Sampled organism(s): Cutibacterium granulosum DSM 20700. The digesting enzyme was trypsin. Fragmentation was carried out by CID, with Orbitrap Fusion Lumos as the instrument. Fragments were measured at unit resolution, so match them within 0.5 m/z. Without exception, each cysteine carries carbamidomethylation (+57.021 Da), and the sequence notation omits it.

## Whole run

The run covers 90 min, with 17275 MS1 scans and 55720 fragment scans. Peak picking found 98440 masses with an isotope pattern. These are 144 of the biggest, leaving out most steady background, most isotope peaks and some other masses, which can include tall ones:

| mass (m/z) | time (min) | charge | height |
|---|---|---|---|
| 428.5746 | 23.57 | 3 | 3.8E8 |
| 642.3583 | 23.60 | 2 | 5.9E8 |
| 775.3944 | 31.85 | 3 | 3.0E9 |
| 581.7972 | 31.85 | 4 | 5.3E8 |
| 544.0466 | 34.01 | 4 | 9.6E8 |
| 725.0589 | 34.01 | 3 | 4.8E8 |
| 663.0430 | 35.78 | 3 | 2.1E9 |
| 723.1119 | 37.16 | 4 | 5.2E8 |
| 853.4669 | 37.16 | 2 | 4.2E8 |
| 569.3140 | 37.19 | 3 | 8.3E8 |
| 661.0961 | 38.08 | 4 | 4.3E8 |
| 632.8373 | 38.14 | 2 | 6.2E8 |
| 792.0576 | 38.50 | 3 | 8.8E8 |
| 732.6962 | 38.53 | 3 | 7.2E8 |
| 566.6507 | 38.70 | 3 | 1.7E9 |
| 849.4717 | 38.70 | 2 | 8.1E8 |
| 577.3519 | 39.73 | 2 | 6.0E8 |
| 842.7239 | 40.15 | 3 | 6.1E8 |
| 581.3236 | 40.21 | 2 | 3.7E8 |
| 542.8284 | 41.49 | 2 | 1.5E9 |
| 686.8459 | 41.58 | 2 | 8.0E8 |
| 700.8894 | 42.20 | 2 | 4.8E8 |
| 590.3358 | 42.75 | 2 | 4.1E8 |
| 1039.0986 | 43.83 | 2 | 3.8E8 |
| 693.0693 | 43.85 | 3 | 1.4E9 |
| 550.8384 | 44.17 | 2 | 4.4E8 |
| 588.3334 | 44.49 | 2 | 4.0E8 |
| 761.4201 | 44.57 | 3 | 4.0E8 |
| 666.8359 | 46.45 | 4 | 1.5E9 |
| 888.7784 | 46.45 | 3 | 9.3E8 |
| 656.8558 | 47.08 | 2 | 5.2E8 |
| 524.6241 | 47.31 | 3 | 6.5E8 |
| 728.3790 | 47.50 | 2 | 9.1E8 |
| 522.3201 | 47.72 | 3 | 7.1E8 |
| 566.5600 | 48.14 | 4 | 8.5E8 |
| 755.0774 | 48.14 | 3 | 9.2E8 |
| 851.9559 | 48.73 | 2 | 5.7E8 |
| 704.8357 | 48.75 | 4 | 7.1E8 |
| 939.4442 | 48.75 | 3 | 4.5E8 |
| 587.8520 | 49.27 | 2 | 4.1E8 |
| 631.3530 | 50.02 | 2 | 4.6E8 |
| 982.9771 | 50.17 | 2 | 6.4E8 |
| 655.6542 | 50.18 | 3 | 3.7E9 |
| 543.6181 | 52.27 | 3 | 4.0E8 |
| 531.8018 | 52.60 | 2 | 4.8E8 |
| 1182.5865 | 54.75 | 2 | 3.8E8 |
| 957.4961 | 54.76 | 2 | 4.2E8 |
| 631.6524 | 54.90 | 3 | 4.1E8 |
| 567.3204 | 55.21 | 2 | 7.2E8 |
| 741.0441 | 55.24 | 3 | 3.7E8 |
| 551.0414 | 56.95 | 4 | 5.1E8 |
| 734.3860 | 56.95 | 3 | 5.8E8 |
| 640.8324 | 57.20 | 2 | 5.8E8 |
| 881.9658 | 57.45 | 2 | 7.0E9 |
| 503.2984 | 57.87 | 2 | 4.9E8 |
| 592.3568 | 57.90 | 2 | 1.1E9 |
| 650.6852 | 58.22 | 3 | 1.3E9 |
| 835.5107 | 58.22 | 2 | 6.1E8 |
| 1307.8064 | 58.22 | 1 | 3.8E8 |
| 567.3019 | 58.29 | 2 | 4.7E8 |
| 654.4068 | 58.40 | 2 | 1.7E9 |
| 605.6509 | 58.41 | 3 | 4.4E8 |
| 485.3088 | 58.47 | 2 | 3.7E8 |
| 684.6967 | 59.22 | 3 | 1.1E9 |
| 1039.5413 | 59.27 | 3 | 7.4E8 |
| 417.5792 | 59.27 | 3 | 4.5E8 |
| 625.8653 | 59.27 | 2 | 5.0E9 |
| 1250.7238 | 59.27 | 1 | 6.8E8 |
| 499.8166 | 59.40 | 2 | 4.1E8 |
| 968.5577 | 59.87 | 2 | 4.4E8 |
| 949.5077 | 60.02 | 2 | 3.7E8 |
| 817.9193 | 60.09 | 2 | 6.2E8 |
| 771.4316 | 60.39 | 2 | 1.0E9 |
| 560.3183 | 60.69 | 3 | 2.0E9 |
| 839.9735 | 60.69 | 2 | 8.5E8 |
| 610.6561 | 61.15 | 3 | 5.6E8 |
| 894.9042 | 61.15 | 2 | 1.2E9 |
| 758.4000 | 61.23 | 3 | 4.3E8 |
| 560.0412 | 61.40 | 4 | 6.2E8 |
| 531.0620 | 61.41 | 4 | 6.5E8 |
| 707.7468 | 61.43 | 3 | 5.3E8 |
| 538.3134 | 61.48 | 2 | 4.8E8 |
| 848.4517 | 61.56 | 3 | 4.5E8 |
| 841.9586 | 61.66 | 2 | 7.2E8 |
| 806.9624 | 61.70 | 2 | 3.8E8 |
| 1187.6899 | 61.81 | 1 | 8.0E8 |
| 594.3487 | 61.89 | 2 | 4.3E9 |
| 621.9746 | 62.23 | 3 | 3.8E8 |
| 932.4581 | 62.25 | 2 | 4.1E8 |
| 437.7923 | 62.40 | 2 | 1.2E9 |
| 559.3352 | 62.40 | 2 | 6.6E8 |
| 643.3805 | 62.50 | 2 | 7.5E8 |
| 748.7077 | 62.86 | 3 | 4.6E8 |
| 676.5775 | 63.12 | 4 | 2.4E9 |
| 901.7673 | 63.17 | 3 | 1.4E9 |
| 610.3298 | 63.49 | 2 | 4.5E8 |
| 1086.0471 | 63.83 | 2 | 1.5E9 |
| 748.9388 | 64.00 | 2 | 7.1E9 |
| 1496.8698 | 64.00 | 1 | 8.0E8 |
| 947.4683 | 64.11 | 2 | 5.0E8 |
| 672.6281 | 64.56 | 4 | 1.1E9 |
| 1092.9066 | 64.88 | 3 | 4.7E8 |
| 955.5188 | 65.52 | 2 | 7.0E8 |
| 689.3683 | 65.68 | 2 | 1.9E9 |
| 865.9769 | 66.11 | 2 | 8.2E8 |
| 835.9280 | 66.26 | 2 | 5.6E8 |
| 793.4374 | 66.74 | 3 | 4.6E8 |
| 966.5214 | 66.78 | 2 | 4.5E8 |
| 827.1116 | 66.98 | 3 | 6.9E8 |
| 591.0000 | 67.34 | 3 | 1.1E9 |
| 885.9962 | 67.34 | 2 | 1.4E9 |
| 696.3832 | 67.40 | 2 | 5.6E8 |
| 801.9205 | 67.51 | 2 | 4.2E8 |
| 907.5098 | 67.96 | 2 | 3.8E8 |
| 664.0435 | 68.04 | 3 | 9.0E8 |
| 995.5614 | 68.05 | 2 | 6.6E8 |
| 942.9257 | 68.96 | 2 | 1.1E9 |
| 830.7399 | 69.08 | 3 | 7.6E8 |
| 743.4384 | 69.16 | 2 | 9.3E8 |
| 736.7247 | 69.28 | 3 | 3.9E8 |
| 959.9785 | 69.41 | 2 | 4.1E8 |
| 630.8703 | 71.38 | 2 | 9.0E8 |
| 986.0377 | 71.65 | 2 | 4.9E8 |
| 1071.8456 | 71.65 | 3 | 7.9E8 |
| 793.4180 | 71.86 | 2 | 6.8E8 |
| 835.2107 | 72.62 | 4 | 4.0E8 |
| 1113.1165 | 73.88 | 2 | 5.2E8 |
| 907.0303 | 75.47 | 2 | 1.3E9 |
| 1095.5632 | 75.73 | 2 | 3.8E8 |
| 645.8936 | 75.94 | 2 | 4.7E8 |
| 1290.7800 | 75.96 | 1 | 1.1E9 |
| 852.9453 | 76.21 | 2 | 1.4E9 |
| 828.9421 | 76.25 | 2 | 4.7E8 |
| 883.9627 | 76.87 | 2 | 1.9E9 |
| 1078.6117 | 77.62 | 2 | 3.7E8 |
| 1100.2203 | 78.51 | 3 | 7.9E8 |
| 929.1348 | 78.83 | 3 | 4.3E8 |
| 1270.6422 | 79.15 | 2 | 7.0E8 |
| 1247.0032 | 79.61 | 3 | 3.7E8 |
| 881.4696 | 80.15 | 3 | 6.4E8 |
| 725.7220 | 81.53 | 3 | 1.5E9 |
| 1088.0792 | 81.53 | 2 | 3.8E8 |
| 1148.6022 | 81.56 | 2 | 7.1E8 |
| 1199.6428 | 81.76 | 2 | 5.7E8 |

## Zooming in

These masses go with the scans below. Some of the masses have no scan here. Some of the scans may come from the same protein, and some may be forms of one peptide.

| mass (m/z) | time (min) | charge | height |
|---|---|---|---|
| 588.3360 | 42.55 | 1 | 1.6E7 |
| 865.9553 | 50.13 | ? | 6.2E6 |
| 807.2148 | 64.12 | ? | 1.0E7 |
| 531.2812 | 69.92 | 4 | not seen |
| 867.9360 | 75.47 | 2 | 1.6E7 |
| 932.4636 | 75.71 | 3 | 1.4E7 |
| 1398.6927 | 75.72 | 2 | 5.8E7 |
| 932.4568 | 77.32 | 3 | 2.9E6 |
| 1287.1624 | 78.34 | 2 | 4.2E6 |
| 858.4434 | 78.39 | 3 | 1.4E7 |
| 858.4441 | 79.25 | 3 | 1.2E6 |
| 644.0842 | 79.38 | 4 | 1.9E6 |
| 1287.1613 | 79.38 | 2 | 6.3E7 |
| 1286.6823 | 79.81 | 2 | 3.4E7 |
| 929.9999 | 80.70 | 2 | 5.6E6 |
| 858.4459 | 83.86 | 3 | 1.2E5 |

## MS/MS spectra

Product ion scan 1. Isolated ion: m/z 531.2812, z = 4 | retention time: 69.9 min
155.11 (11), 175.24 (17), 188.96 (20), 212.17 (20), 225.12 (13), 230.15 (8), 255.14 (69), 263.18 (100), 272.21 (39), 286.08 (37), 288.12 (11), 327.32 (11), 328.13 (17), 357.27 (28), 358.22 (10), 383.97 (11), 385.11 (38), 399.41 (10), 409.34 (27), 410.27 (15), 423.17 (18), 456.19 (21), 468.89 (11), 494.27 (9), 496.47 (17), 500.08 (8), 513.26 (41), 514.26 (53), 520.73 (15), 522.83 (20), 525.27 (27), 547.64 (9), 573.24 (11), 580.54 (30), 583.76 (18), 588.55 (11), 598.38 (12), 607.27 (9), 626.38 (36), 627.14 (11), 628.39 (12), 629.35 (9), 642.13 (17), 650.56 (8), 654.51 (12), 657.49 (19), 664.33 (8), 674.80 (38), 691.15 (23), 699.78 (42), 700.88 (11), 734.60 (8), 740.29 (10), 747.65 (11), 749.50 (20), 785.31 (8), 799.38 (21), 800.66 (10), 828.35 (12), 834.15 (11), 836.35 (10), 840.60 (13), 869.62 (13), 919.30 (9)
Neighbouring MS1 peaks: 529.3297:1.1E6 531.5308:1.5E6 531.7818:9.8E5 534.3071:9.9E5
Interpretation: PGMVAGIVDELEKEEPRPR [high]
From: Pyruvate-flavodoxin oxidoreductase (L860_08700, A0A9X5R0A4)
Identified fragments:
263.18  y4++
255.14  y2-NH3
699.78  y11++
513.26  b6
272.21  y2
385.11  b4
286.08  b3
626.38  b7
525.27  y4
456.19  b5
799.38  b15++
520.73  y8++
869.62  y15++
834.15  y14++
155.11  b2

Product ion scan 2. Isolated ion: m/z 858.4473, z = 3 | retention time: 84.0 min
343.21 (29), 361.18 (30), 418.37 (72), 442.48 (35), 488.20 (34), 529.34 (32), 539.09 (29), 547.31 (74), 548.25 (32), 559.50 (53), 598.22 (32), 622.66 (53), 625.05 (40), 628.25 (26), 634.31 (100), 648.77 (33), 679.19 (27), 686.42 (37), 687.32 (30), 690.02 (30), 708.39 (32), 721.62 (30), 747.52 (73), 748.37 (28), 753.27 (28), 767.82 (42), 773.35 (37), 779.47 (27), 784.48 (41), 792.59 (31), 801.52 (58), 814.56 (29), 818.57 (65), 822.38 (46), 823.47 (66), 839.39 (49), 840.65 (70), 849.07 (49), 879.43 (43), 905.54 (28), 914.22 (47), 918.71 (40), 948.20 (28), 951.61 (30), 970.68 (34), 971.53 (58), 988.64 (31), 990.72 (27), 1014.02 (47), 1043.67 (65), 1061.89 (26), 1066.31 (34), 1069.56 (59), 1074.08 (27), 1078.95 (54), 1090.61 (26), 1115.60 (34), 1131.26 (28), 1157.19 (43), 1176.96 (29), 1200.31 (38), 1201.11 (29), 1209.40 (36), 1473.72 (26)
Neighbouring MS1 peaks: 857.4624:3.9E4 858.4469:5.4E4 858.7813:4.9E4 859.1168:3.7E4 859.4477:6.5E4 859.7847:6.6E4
Interpretation: TKEPGSN[+0.9840]GEPLFLDVVAALSEGVSR [medium]
From: Pyruvate-flavodoxin oxidoreductase (L860_08700, A0A9X5R0A4), if the peptide is right
Identified fragments:
634.31  y6
547.31  y5
747.52  y7
418.37  y4
818.57  y8
1078.95  b21++
914.22  b18++
1014.02  b20++
1200.31  b24++
686.42  b13++
970.68  b19++
548.25  y5 isotope
988.64  y10
361.18  y3
748.37  y7 isotope
779.47  y15-H2O++

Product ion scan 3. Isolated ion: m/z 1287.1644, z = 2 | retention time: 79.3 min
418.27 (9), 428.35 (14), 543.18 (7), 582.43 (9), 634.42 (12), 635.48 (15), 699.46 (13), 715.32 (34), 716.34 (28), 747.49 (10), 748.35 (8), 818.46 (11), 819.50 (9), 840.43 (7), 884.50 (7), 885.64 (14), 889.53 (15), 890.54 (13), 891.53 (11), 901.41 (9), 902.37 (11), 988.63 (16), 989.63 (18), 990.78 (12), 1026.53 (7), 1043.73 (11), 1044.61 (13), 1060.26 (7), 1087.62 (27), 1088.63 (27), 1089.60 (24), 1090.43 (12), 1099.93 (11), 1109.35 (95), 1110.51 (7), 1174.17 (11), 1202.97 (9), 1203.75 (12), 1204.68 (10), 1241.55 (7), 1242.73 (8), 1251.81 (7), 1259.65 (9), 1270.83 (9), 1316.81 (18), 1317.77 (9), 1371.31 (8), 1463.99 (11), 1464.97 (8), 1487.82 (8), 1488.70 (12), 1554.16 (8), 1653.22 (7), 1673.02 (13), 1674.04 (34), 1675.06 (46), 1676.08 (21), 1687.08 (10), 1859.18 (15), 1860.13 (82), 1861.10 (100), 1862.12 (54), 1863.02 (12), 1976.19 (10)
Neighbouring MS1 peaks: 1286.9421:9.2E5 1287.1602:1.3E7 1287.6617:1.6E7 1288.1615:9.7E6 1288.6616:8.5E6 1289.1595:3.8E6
Interpretation: TKEPGSN[+0.9840]GEPLFLDVVAALSEGVSR [fairly high]
From: Pyruvate-flavodoxin oxidoreductase (L860_08700, A0A9X5R0A4)
Identified fragments:
715.32  b7
1087.62  y11
988.63  y10
889.53  y9
1859.18  y18
428.35  a4
1673.02  y16
634.42  y6
818.46  y8
747.49  y7
901.41  b9
582.43  b6-H2O
418.27  y4
1241.55  b12-NH3
884.50  b9-NH3

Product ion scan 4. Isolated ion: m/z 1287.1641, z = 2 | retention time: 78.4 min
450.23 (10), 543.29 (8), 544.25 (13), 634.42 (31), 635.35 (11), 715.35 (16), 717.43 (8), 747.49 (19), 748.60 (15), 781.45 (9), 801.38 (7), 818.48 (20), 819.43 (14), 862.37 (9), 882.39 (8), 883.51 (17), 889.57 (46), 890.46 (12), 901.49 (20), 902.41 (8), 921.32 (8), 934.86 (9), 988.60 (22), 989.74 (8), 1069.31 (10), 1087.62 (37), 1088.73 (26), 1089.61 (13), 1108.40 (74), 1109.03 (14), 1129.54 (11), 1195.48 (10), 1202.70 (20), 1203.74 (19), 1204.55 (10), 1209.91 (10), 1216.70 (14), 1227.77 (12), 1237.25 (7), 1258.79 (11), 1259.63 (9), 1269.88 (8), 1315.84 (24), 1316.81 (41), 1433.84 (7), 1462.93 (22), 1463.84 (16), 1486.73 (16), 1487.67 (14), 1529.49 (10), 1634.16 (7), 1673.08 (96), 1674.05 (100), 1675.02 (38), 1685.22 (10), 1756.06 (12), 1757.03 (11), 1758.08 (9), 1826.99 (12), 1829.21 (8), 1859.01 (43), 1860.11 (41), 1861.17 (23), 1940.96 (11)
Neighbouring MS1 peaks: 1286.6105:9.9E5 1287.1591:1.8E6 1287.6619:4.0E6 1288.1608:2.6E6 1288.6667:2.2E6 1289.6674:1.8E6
Same precursor as scan 3. Recurring here: scan 3's y6, y7, y8, y9, y10, y11, y16 and y18.
Interpretation: TKEPGSN[+0.9840]GEPLFLDVVAALSEGVSR [fairly high]
From: Pyruvate-flavodoxin oxidoreductase (L860_08700, A0A9X5R0A4)
Identified fragments:
1674.05  y16 isotope
1673.08  y16
1108.40  y22++
889.57  y9
1859.01  y18
1860.11  y18 isotope
1087.62  y11
634.42  y6
1088.73  y11 isotope
1315.84  y13
988.60  y10
1462.93  y14
1202.70  y12
818.48  y8
901.49  b9
1203.74  y12 isotope
747.49  y7
883.51  b9-H2O
715.35  b7
1463.84  y14 isotope
1486.73  b14
1487.67  b14 isotope
1756.06  b17
890.46  y9 isotope
1227.77  y24-H2O++
1826.99  b18
635.35  y6 isotope
1757.03  b17 isotope
1258.79  b12
1259.63  b12 isotope
989.74  y10 isotope
902.41  b9 isotope
801.38  y8-NH3

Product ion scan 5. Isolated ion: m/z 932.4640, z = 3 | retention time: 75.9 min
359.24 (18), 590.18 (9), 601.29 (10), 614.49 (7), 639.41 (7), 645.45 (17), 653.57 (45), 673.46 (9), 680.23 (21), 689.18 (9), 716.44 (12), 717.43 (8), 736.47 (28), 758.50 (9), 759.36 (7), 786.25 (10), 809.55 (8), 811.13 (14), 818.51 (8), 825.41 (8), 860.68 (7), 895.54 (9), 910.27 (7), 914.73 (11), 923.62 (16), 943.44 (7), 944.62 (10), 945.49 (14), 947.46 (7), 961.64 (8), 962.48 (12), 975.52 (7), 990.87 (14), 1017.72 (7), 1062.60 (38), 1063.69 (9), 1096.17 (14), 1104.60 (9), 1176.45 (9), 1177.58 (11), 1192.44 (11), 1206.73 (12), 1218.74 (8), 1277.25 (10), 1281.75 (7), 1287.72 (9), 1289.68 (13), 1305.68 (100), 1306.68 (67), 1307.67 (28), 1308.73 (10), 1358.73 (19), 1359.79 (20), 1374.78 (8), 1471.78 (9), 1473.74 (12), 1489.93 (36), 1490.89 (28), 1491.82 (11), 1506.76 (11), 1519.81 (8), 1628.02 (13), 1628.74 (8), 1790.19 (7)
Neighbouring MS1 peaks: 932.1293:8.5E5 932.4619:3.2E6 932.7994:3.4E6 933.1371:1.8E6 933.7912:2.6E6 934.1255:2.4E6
Interpretation: FTVGINDDVTNLSLPYTDLDIEDPK selected as M+1 [fairly high]
From: Pyruvate-flavodoxin oxidoreductase (L860_08700, A0A9X5R0A4)
Identified fragments:
1305.68  y11
1306.68  y11 isotope
653.57  y11++
1062.60  b10
1489.93  b14
1490.89  b14 isotope
736.47  b14-H2O++
1358.73  b13-H2O
359.24  y3
645.45  b12++
1289.68  b12
716.44  y6
944.62  y8
601.29  y5
1471.78  b14-H2O
1287.72  y11-H2O
689.18  b13++
1063.69  b10 isotope
1218.74  b22++
961.64  b9
614.49  b6-H2O
943.44  b9-H2O

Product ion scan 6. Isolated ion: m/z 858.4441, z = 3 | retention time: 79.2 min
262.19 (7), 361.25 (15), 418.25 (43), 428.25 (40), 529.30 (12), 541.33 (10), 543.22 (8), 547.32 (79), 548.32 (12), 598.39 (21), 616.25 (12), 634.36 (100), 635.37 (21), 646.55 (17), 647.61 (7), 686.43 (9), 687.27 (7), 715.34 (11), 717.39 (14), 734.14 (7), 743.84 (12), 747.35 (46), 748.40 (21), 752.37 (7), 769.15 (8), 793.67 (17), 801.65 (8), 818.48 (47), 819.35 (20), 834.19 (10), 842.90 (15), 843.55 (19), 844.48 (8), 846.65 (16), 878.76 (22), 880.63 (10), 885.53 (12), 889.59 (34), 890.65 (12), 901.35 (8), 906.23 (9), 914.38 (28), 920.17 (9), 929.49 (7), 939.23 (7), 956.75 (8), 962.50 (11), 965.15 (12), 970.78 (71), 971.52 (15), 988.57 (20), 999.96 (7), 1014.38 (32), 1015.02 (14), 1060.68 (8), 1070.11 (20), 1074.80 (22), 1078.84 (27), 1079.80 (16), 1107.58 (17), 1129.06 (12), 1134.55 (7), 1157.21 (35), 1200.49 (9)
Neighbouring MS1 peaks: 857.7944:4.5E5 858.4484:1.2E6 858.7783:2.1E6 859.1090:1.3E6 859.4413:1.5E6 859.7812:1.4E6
The same neutral mass as scan 4, at another charge. The peaks in common include scan 4's b7, b9, y6, y7, y8, y9 and y10.
Interpretation: TKEPGSN[+0.9840]GEPLFLDVVAALSEGVSR [fairly high]
From: Pyruvate-flavodoxin oxidoreductase (L860_08700, A0A9X5R0A4)
Identified fragments:
634.36  y6
547.32  y5
970.78  b19++
818.48  y8
747.35  y7
418.25  y4
428.25  a4
889.59  y9
1014.38  b20++
1078.84  b21++
878.76  b17++
635.37  y6 isotope
748.40  y7 isotope
819.35  y8 isotope
988.57  y10
793.67  b15++
361.25  y3
971.52  y10-NH3
842.90  b16++
548.32  y5 isotope
529.30  y5-H2O
743.84  b14++
890.65  y9 isotope
715.34  b7
834.19  b16-H2O++
686.43  b13++
901.35  b9
262.19  y2

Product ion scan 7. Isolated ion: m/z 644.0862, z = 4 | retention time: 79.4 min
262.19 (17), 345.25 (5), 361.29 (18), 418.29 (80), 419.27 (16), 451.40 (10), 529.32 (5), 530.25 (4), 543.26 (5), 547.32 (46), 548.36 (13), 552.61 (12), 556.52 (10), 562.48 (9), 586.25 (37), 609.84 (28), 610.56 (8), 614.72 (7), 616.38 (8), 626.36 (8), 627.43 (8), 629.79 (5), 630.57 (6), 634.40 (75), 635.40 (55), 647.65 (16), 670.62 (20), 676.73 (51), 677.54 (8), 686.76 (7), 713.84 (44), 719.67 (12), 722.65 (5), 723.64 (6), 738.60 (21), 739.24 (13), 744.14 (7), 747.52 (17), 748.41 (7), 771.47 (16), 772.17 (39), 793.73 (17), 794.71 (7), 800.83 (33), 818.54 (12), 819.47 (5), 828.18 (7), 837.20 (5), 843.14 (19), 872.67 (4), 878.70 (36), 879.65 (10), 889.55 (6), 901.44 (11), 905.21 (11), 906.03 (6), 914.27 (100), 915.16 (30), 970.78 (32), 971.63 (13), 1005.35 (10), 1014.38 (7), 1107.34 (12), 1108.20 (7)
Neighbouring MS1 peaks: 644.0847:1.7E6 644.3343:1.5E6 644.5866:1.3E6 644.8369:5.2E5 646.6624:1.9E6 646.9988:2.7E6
The same neutral mass as scan 3, in a different charge state and at about the same time. Recurring here: that scan's b9, y4, y6, y7, y8 and y9.
Interpretation: TKEPGSN[+0.9840]GEPLFLDVVAALSEGVSR [fairly high]
From: Pyruvate-flavodoxin oxidoreductase (L860_08700, A0A9X5R0A4)
Identified fragments:
914.27  b18++
418.29  y4
634.40  y6
547.32  y5
878.70  b17++
970.78  b19++
843.14  b16++
361.29  y3
747.52  y7
793.73  b15++
262.19  y2
419.27  y4 isotope
548.36  y5 isotope
818.54  y8
1107.34  b22++
901.44  b9
905.21  b18-H2O++
451.40  b9++
556.52  b11++
616.38  y6-H2O
828.18  y16-H2O++
748.41  y7 isotope
744.14  b14++
889.55  y9
837.20  y16++
629.79  b12++
529.32  y5-H2O
819.47  y8 isotope

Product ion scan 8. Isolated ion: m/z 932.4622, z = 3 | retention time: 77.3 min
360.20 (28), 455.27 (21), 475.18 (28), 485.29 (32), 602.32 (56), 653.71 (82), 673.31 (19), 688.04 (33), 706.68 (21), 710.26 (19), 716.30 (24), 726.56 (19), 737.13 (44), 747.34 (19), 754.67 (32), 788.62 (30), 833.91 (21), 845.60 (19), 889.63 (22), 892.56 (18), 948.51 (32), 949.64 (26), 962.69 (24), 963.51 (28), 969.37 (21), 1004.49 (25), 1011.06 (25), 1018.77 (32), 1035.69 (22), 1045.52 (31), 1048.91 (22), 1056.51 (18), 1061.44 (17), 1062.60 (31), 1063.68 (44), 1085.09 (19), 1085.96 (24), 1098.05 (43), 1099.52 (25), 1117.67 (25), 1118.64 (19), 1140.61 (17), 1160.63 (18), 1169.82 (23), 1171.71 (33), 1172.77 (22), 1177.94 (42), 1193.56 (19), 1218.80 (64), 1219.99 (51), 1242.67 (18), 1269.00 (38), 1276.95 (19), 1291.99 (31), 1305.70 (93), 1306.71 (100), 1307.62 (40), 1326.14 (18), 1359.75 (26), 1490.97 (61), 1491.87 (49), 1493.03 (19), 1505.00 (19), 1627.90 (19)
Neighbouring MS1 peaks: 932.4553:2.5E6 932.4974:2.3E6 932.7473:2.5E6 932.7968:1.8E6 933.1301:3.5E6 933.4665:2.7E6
Interpretation: FTVGINDDVTN[+0.9840]LSLPYTDLDIEDPK [low]; else FTVGIN[+0.9840]DDVTNLSLPYTDLDIEDPK [very low]
From: Pyruvate-flavodoxin oxidoreductase (L860_08700, A0A9X5R0A4), if the peptide is right
Identified fragments for the first candidate:
1305.70  y11
653.71  y11++
1490.97  b14
1491.87  b14 isotope
737.13  b14-H2O++
1098.05  b20++
1062.60  b10
1045.52  y9
1359.75  b13-H2O
716.30  y6
710.26  y12++
1276.95  b23++
747.34  b7
1160.63  b11-NH3

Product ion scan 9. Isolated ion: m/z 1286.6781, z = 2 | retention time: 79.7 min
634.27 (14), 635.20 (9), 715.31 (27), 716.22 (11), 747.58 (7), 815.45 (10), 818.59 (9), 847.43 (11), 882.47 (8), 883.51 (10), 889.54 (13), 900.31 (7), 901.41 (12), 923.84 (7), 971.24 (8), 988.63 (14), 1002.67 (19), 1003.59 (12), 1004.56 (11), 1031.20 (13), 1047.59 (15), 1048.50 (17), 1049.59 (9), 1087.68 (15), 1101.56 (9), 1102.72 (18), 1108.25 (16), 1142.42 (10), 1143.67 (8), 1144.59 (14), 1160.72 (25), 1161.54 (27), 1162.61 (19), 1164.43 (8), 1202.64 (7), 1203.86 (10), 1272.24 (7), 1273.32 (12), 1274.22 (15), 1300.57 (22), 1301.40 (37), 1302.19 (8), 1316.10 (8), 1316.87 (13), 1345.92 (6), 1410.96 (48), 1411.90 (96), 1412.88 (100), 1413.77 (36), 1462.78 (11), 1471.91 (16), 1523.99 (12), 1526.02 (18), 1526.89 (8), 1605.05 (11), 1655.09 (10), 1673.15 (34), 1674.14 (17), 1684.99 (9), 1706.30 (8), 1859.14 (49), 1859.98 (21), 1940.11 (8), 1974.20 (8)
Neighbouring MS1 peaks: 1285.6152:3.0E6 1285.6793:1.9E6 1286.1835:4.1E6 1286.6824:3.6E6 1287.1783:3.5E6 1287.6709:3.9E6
Compared with scan 6, the neutral mass is about 0.97 Da lighter. Recurring here: that scan's y6, y7, y8, y9 and y10.
Interpretation: TKEPGSNGEPLFLDVVAALSEGVSR [fairly high]
From: Pyruvate-flavodoxin oxidoreductase (L860_08700, A0A9X5R0A4)
Identified fragments:
1859.14  y18
1673.15  y16
1859.98  y18 isotope
1674.14  y16 isotope
1087.68  y11
988.63  y10
634.27  y6
889.54  y9
1462.78  y14
1655.09  y16-H2O
883.51  b9-NH3
818.59  y8
882.47  b9-H2O
747.58  y7
900.31  b9
1202.64  y12

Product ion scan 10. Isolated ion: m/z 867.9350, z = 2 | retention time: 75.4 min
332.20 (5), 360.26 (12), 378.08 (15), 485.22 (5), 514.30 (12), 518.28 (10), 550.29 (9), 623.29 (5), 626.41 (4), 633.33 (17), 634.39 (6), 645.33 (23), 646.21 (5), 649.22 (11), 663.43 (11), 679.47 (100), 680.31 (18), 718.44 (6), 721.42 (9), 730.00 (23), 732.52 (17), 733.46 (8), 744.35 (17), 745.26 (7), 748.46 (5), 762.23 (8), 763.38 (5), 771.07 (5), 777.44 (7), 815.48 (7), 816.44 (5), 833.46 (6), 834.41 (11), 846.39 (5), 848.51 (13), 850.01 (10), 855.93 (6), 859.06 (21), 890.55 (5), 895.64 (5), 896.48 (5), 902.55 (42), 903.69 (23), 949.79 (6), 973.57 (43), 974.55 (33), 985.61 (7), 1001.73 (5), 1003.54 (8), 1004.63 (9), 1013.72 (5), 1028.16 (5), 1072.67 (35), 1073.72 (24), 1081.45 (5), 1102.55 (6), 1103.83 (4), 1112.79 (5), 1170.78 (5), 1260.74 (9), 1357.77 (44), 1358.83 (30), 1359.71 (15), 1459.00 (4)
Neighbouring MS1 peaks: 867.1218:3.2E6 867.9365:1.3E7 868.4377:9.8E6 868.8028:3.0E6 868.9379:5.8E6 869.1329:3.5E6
Interpretation: EFTPGMVAGIVDELEK [high]
From: Pyruvate-flavodoxin oxidoreductase (L860_08700, A0A9X5R0A4)
Identified fragments:
679.47  y13++
1357.77  y13
973.57  y9
902.55  y8
1072.67  y10
974.55  y9 isotope
1358.83  y13 isotope
1073.72  y10 isotope
903.69  y8 isotope
645.33  b6-H2O
730.00  y14++
859.06  precursor-H2O++
744.35  b7-H2O
732.52  y6
633.33  y5
378.08  b3
514.30  b5-H2O
360.26  b3-H2O
663.43  b6
518.28  y4
1260.74  y12
733.46  y6 isotope
1003.54  b10
815.48  b8-H2O
985.61  b10-H2O
745.26  b7-H2O isotope
1102.55  b11
634.39  y5 isotope
833.46  b8
890.55  b9
646.21  b6-H2O isotope

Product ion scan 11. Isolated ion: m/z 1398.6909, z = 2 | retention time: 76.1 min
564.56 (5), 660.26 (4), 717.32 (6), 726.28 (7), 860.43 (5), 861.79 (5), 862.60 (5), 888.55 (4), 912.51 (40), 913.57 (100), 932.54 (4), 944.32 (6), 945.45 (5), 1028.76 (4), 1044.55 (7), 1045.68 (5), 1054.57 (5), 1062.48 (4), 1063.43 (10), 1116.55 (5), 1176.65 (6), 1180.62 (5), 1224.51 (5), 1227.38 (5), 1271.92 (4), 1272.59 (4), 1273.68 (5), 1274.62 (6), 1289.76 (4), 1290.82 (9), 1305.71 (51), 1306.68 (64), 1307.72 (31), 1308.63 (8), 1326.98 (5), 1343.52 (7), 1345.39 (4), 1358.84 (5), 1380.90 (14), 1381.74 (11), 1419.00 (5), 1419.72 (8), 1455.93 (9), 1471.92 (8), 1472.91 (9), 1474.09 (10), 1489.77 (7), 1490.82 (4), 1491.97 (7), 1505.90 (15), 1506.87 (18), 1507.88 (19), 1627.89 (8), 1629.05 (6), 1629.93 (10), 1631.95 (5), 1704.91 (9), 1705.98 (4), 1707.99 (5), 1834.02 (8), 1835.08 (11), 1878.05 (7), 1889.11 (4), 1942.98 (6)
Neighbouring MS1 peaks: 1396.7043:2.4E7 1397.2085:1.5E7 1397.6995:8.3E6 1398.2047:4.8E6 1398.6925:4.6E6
Interpretation: FTVGINDDVTNLSLPYTDLDIEDPK selected as M+2 [fairly high]
From: Pyruvate-flavodoxin oxidoreductase (L860_08700, A0A9X5R0A4)
Identified fragments:
1305.71  y11
1506.87  y13 isotope
1505.90  y13
1474.09  b14-NH3 isotope
1472.91  b14-NH3
1471.92  b14-H2O
1044.55  b10-H2O
1489.77  b14
1176.65  b11
1273.68  y23++
1358.84  b13-H2O
862.60  b8
1490.82  b14 isotope
1272.59  b12-NH3
1289.76  b12
1062.48  b10

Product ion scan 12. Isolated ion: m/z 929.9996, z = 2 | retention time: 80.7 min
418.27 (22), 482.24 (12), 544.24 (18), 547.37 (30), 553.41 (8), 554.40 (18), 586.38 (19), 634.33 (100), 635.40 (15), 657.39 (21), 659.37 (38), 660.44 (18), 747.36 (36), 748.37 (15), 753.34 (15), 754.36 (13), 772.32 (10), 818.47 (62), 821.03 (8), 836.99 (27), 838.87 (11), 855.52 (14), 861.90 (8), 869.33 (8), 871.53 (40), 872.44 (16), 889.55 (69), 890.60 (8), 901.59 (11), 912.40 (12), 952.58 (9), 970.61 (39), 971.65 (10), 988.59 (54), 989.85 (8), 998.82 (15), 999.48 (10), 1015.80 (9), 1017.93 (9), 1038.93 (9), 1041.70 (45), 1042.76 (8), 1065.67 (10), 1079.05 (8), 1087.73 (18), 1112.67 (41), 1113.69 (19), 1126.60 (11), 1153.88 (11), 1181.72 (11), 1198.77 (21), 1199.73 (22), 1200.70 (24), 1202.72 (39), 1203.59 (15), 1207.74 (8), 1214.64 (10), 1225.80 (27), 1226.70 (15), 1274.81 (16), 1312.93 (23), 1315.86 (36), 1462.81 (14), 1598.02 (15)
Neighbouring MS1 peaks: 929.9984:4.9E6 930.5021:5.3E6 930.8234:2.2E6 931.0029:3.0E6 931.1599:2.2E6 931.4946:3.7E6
Relative to scan 9, the neutral mass is about 713.36 Da lighter. Shared peaks include scan 9's y6, y7, y8, y9, y10, y11, y12 and y14.
Interpretation: GEPLFLDVVAALSEGVSR [high]
From: Pyruvate-flavodoxin oxidoreductase (L860_08700, A0A9X5R0A4)
Identified fragments:
634.33  y6
889.55  y9
818.47  y8
988.59  y10
1041.70  b10
1112.67  b11
871.53  b8
970.61  b9
1202.72  y12
1315.86  y13
747.36  y7
547.37  y5
1225.80  b12
836.99  y16++
1312.93  b13
418.27  y4
657.39  b6
1113.69  b11 isotope
544.24  b5 or y11++
1087.73  y11
872.44  b8 isotope
1203.59  y12 isotope
1598.02  b16
748.37  y7 isotope
1226.70  b12 isotope
635.40  y6 isotope
1462.81  y14
901.59  y17++
772.32  b7
971.65  b9 isotope
952.58  b9-H2O
1042.76  b10 isotope
890.60  y9 isotope
1207.74  b12-H2O

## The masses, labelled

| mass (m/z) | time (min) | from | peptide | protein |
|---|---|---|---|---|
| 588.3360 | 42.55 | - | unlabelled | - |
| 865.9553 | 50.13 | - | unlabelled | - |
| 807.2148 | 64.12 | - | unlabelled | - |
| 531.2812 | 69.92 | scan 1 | PGMVAGIVDELEKEEPRPR | Pyruvate-flavodoxin oxidoreductase (A0A9X5R0A4) |
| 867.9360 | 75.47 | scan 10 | EFTPGMVAGIVDELEK | Pyruvate-flavodoxin oxidoreductase (A0A9X5R0A4) |
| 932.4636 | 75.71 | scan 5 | FTVGINDDVTNLSLPYTDLDIEDPK selected as M+1 | Pyruvate-flavodoxin oxidoreductase (A0A9X5R0A4) |
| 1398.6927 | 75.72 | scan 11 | FTVGINDDVTNLSLPYTDLDIEDPK selected as M+2 | Pyruvate-flavodoxin oxidoreductase (A0A9X5R0A4) |
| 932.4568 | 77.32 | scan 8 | FTVGINDDVTN[+0.9840]LSLPYTDLDIEDPK (uncertain) | Pyruvate-flavodoxin oxidoreductase (A0A9X5R0A4), if the peptide is right |
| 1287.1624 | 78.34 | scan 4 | TKEPGSN[+0.9840]GEPLFLDVVAALSEGVSR | Pyruvate-flavodoxin oxidoreductase (A0A9X5R0A4) |
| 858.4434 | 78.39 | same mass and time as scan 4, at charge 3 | TKEPGSN[+0.9840]GEPLFLDVVAALSEGVSR | Pyruvate-flavodoxin oxidoreductase (A0A9X5R0A4) |
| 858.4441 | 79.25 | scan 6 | TKEPGSN[+0.9840]GEPLFLDVVAALSEGVSR | Pyruvate-flavodoxin oxidoreductase (A0A9X5R0A4) |
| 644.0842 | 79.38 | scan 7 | TKEPGSN[+0.9840]GEPLFLDVVAALSEGVSR | Pyruvate-flavodoxin oxidoreductase (A0A9X5R0A4) |
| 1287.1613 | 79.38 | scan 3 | TKEPGSN[+0.9840]GEPLFLDVVAALSEGVSR | Pyruvate-flavodoxin oxidoreductase (A0A9X5R0A4) |
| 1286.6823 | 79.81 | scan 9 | TKEPGSNGEPLFLDVVAALSEGVSR | Pyruvate-flavodoxin oxidoreductase (A0A9X5R0A4) |
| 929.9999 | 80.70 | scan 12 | GEPLFLDVVAALSEGVSR | Pyruvate-flavodoxin oxidoreductase (A0A9X5R0A4) |
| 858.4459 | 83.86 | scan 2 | TKEPGSN[+0.9840]GEPLFLDVVAALSEGVSR (uncertain) | Pyruvate-flavodoxin oxidoreductase (A0A9X5R0A4), if the peptide is right |

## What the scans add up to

- Scans 1, 3, 4, 5, 6, 7, 9, 10, 11 and 12: 5 peptides of Pyruvate-flavodoxin oxidoreductase (L860_08700, A0A9X5R0A4). These scans cover residues 330-354 and 374-420 of its 1199 residues. Scans 2 and 8 may belong here too.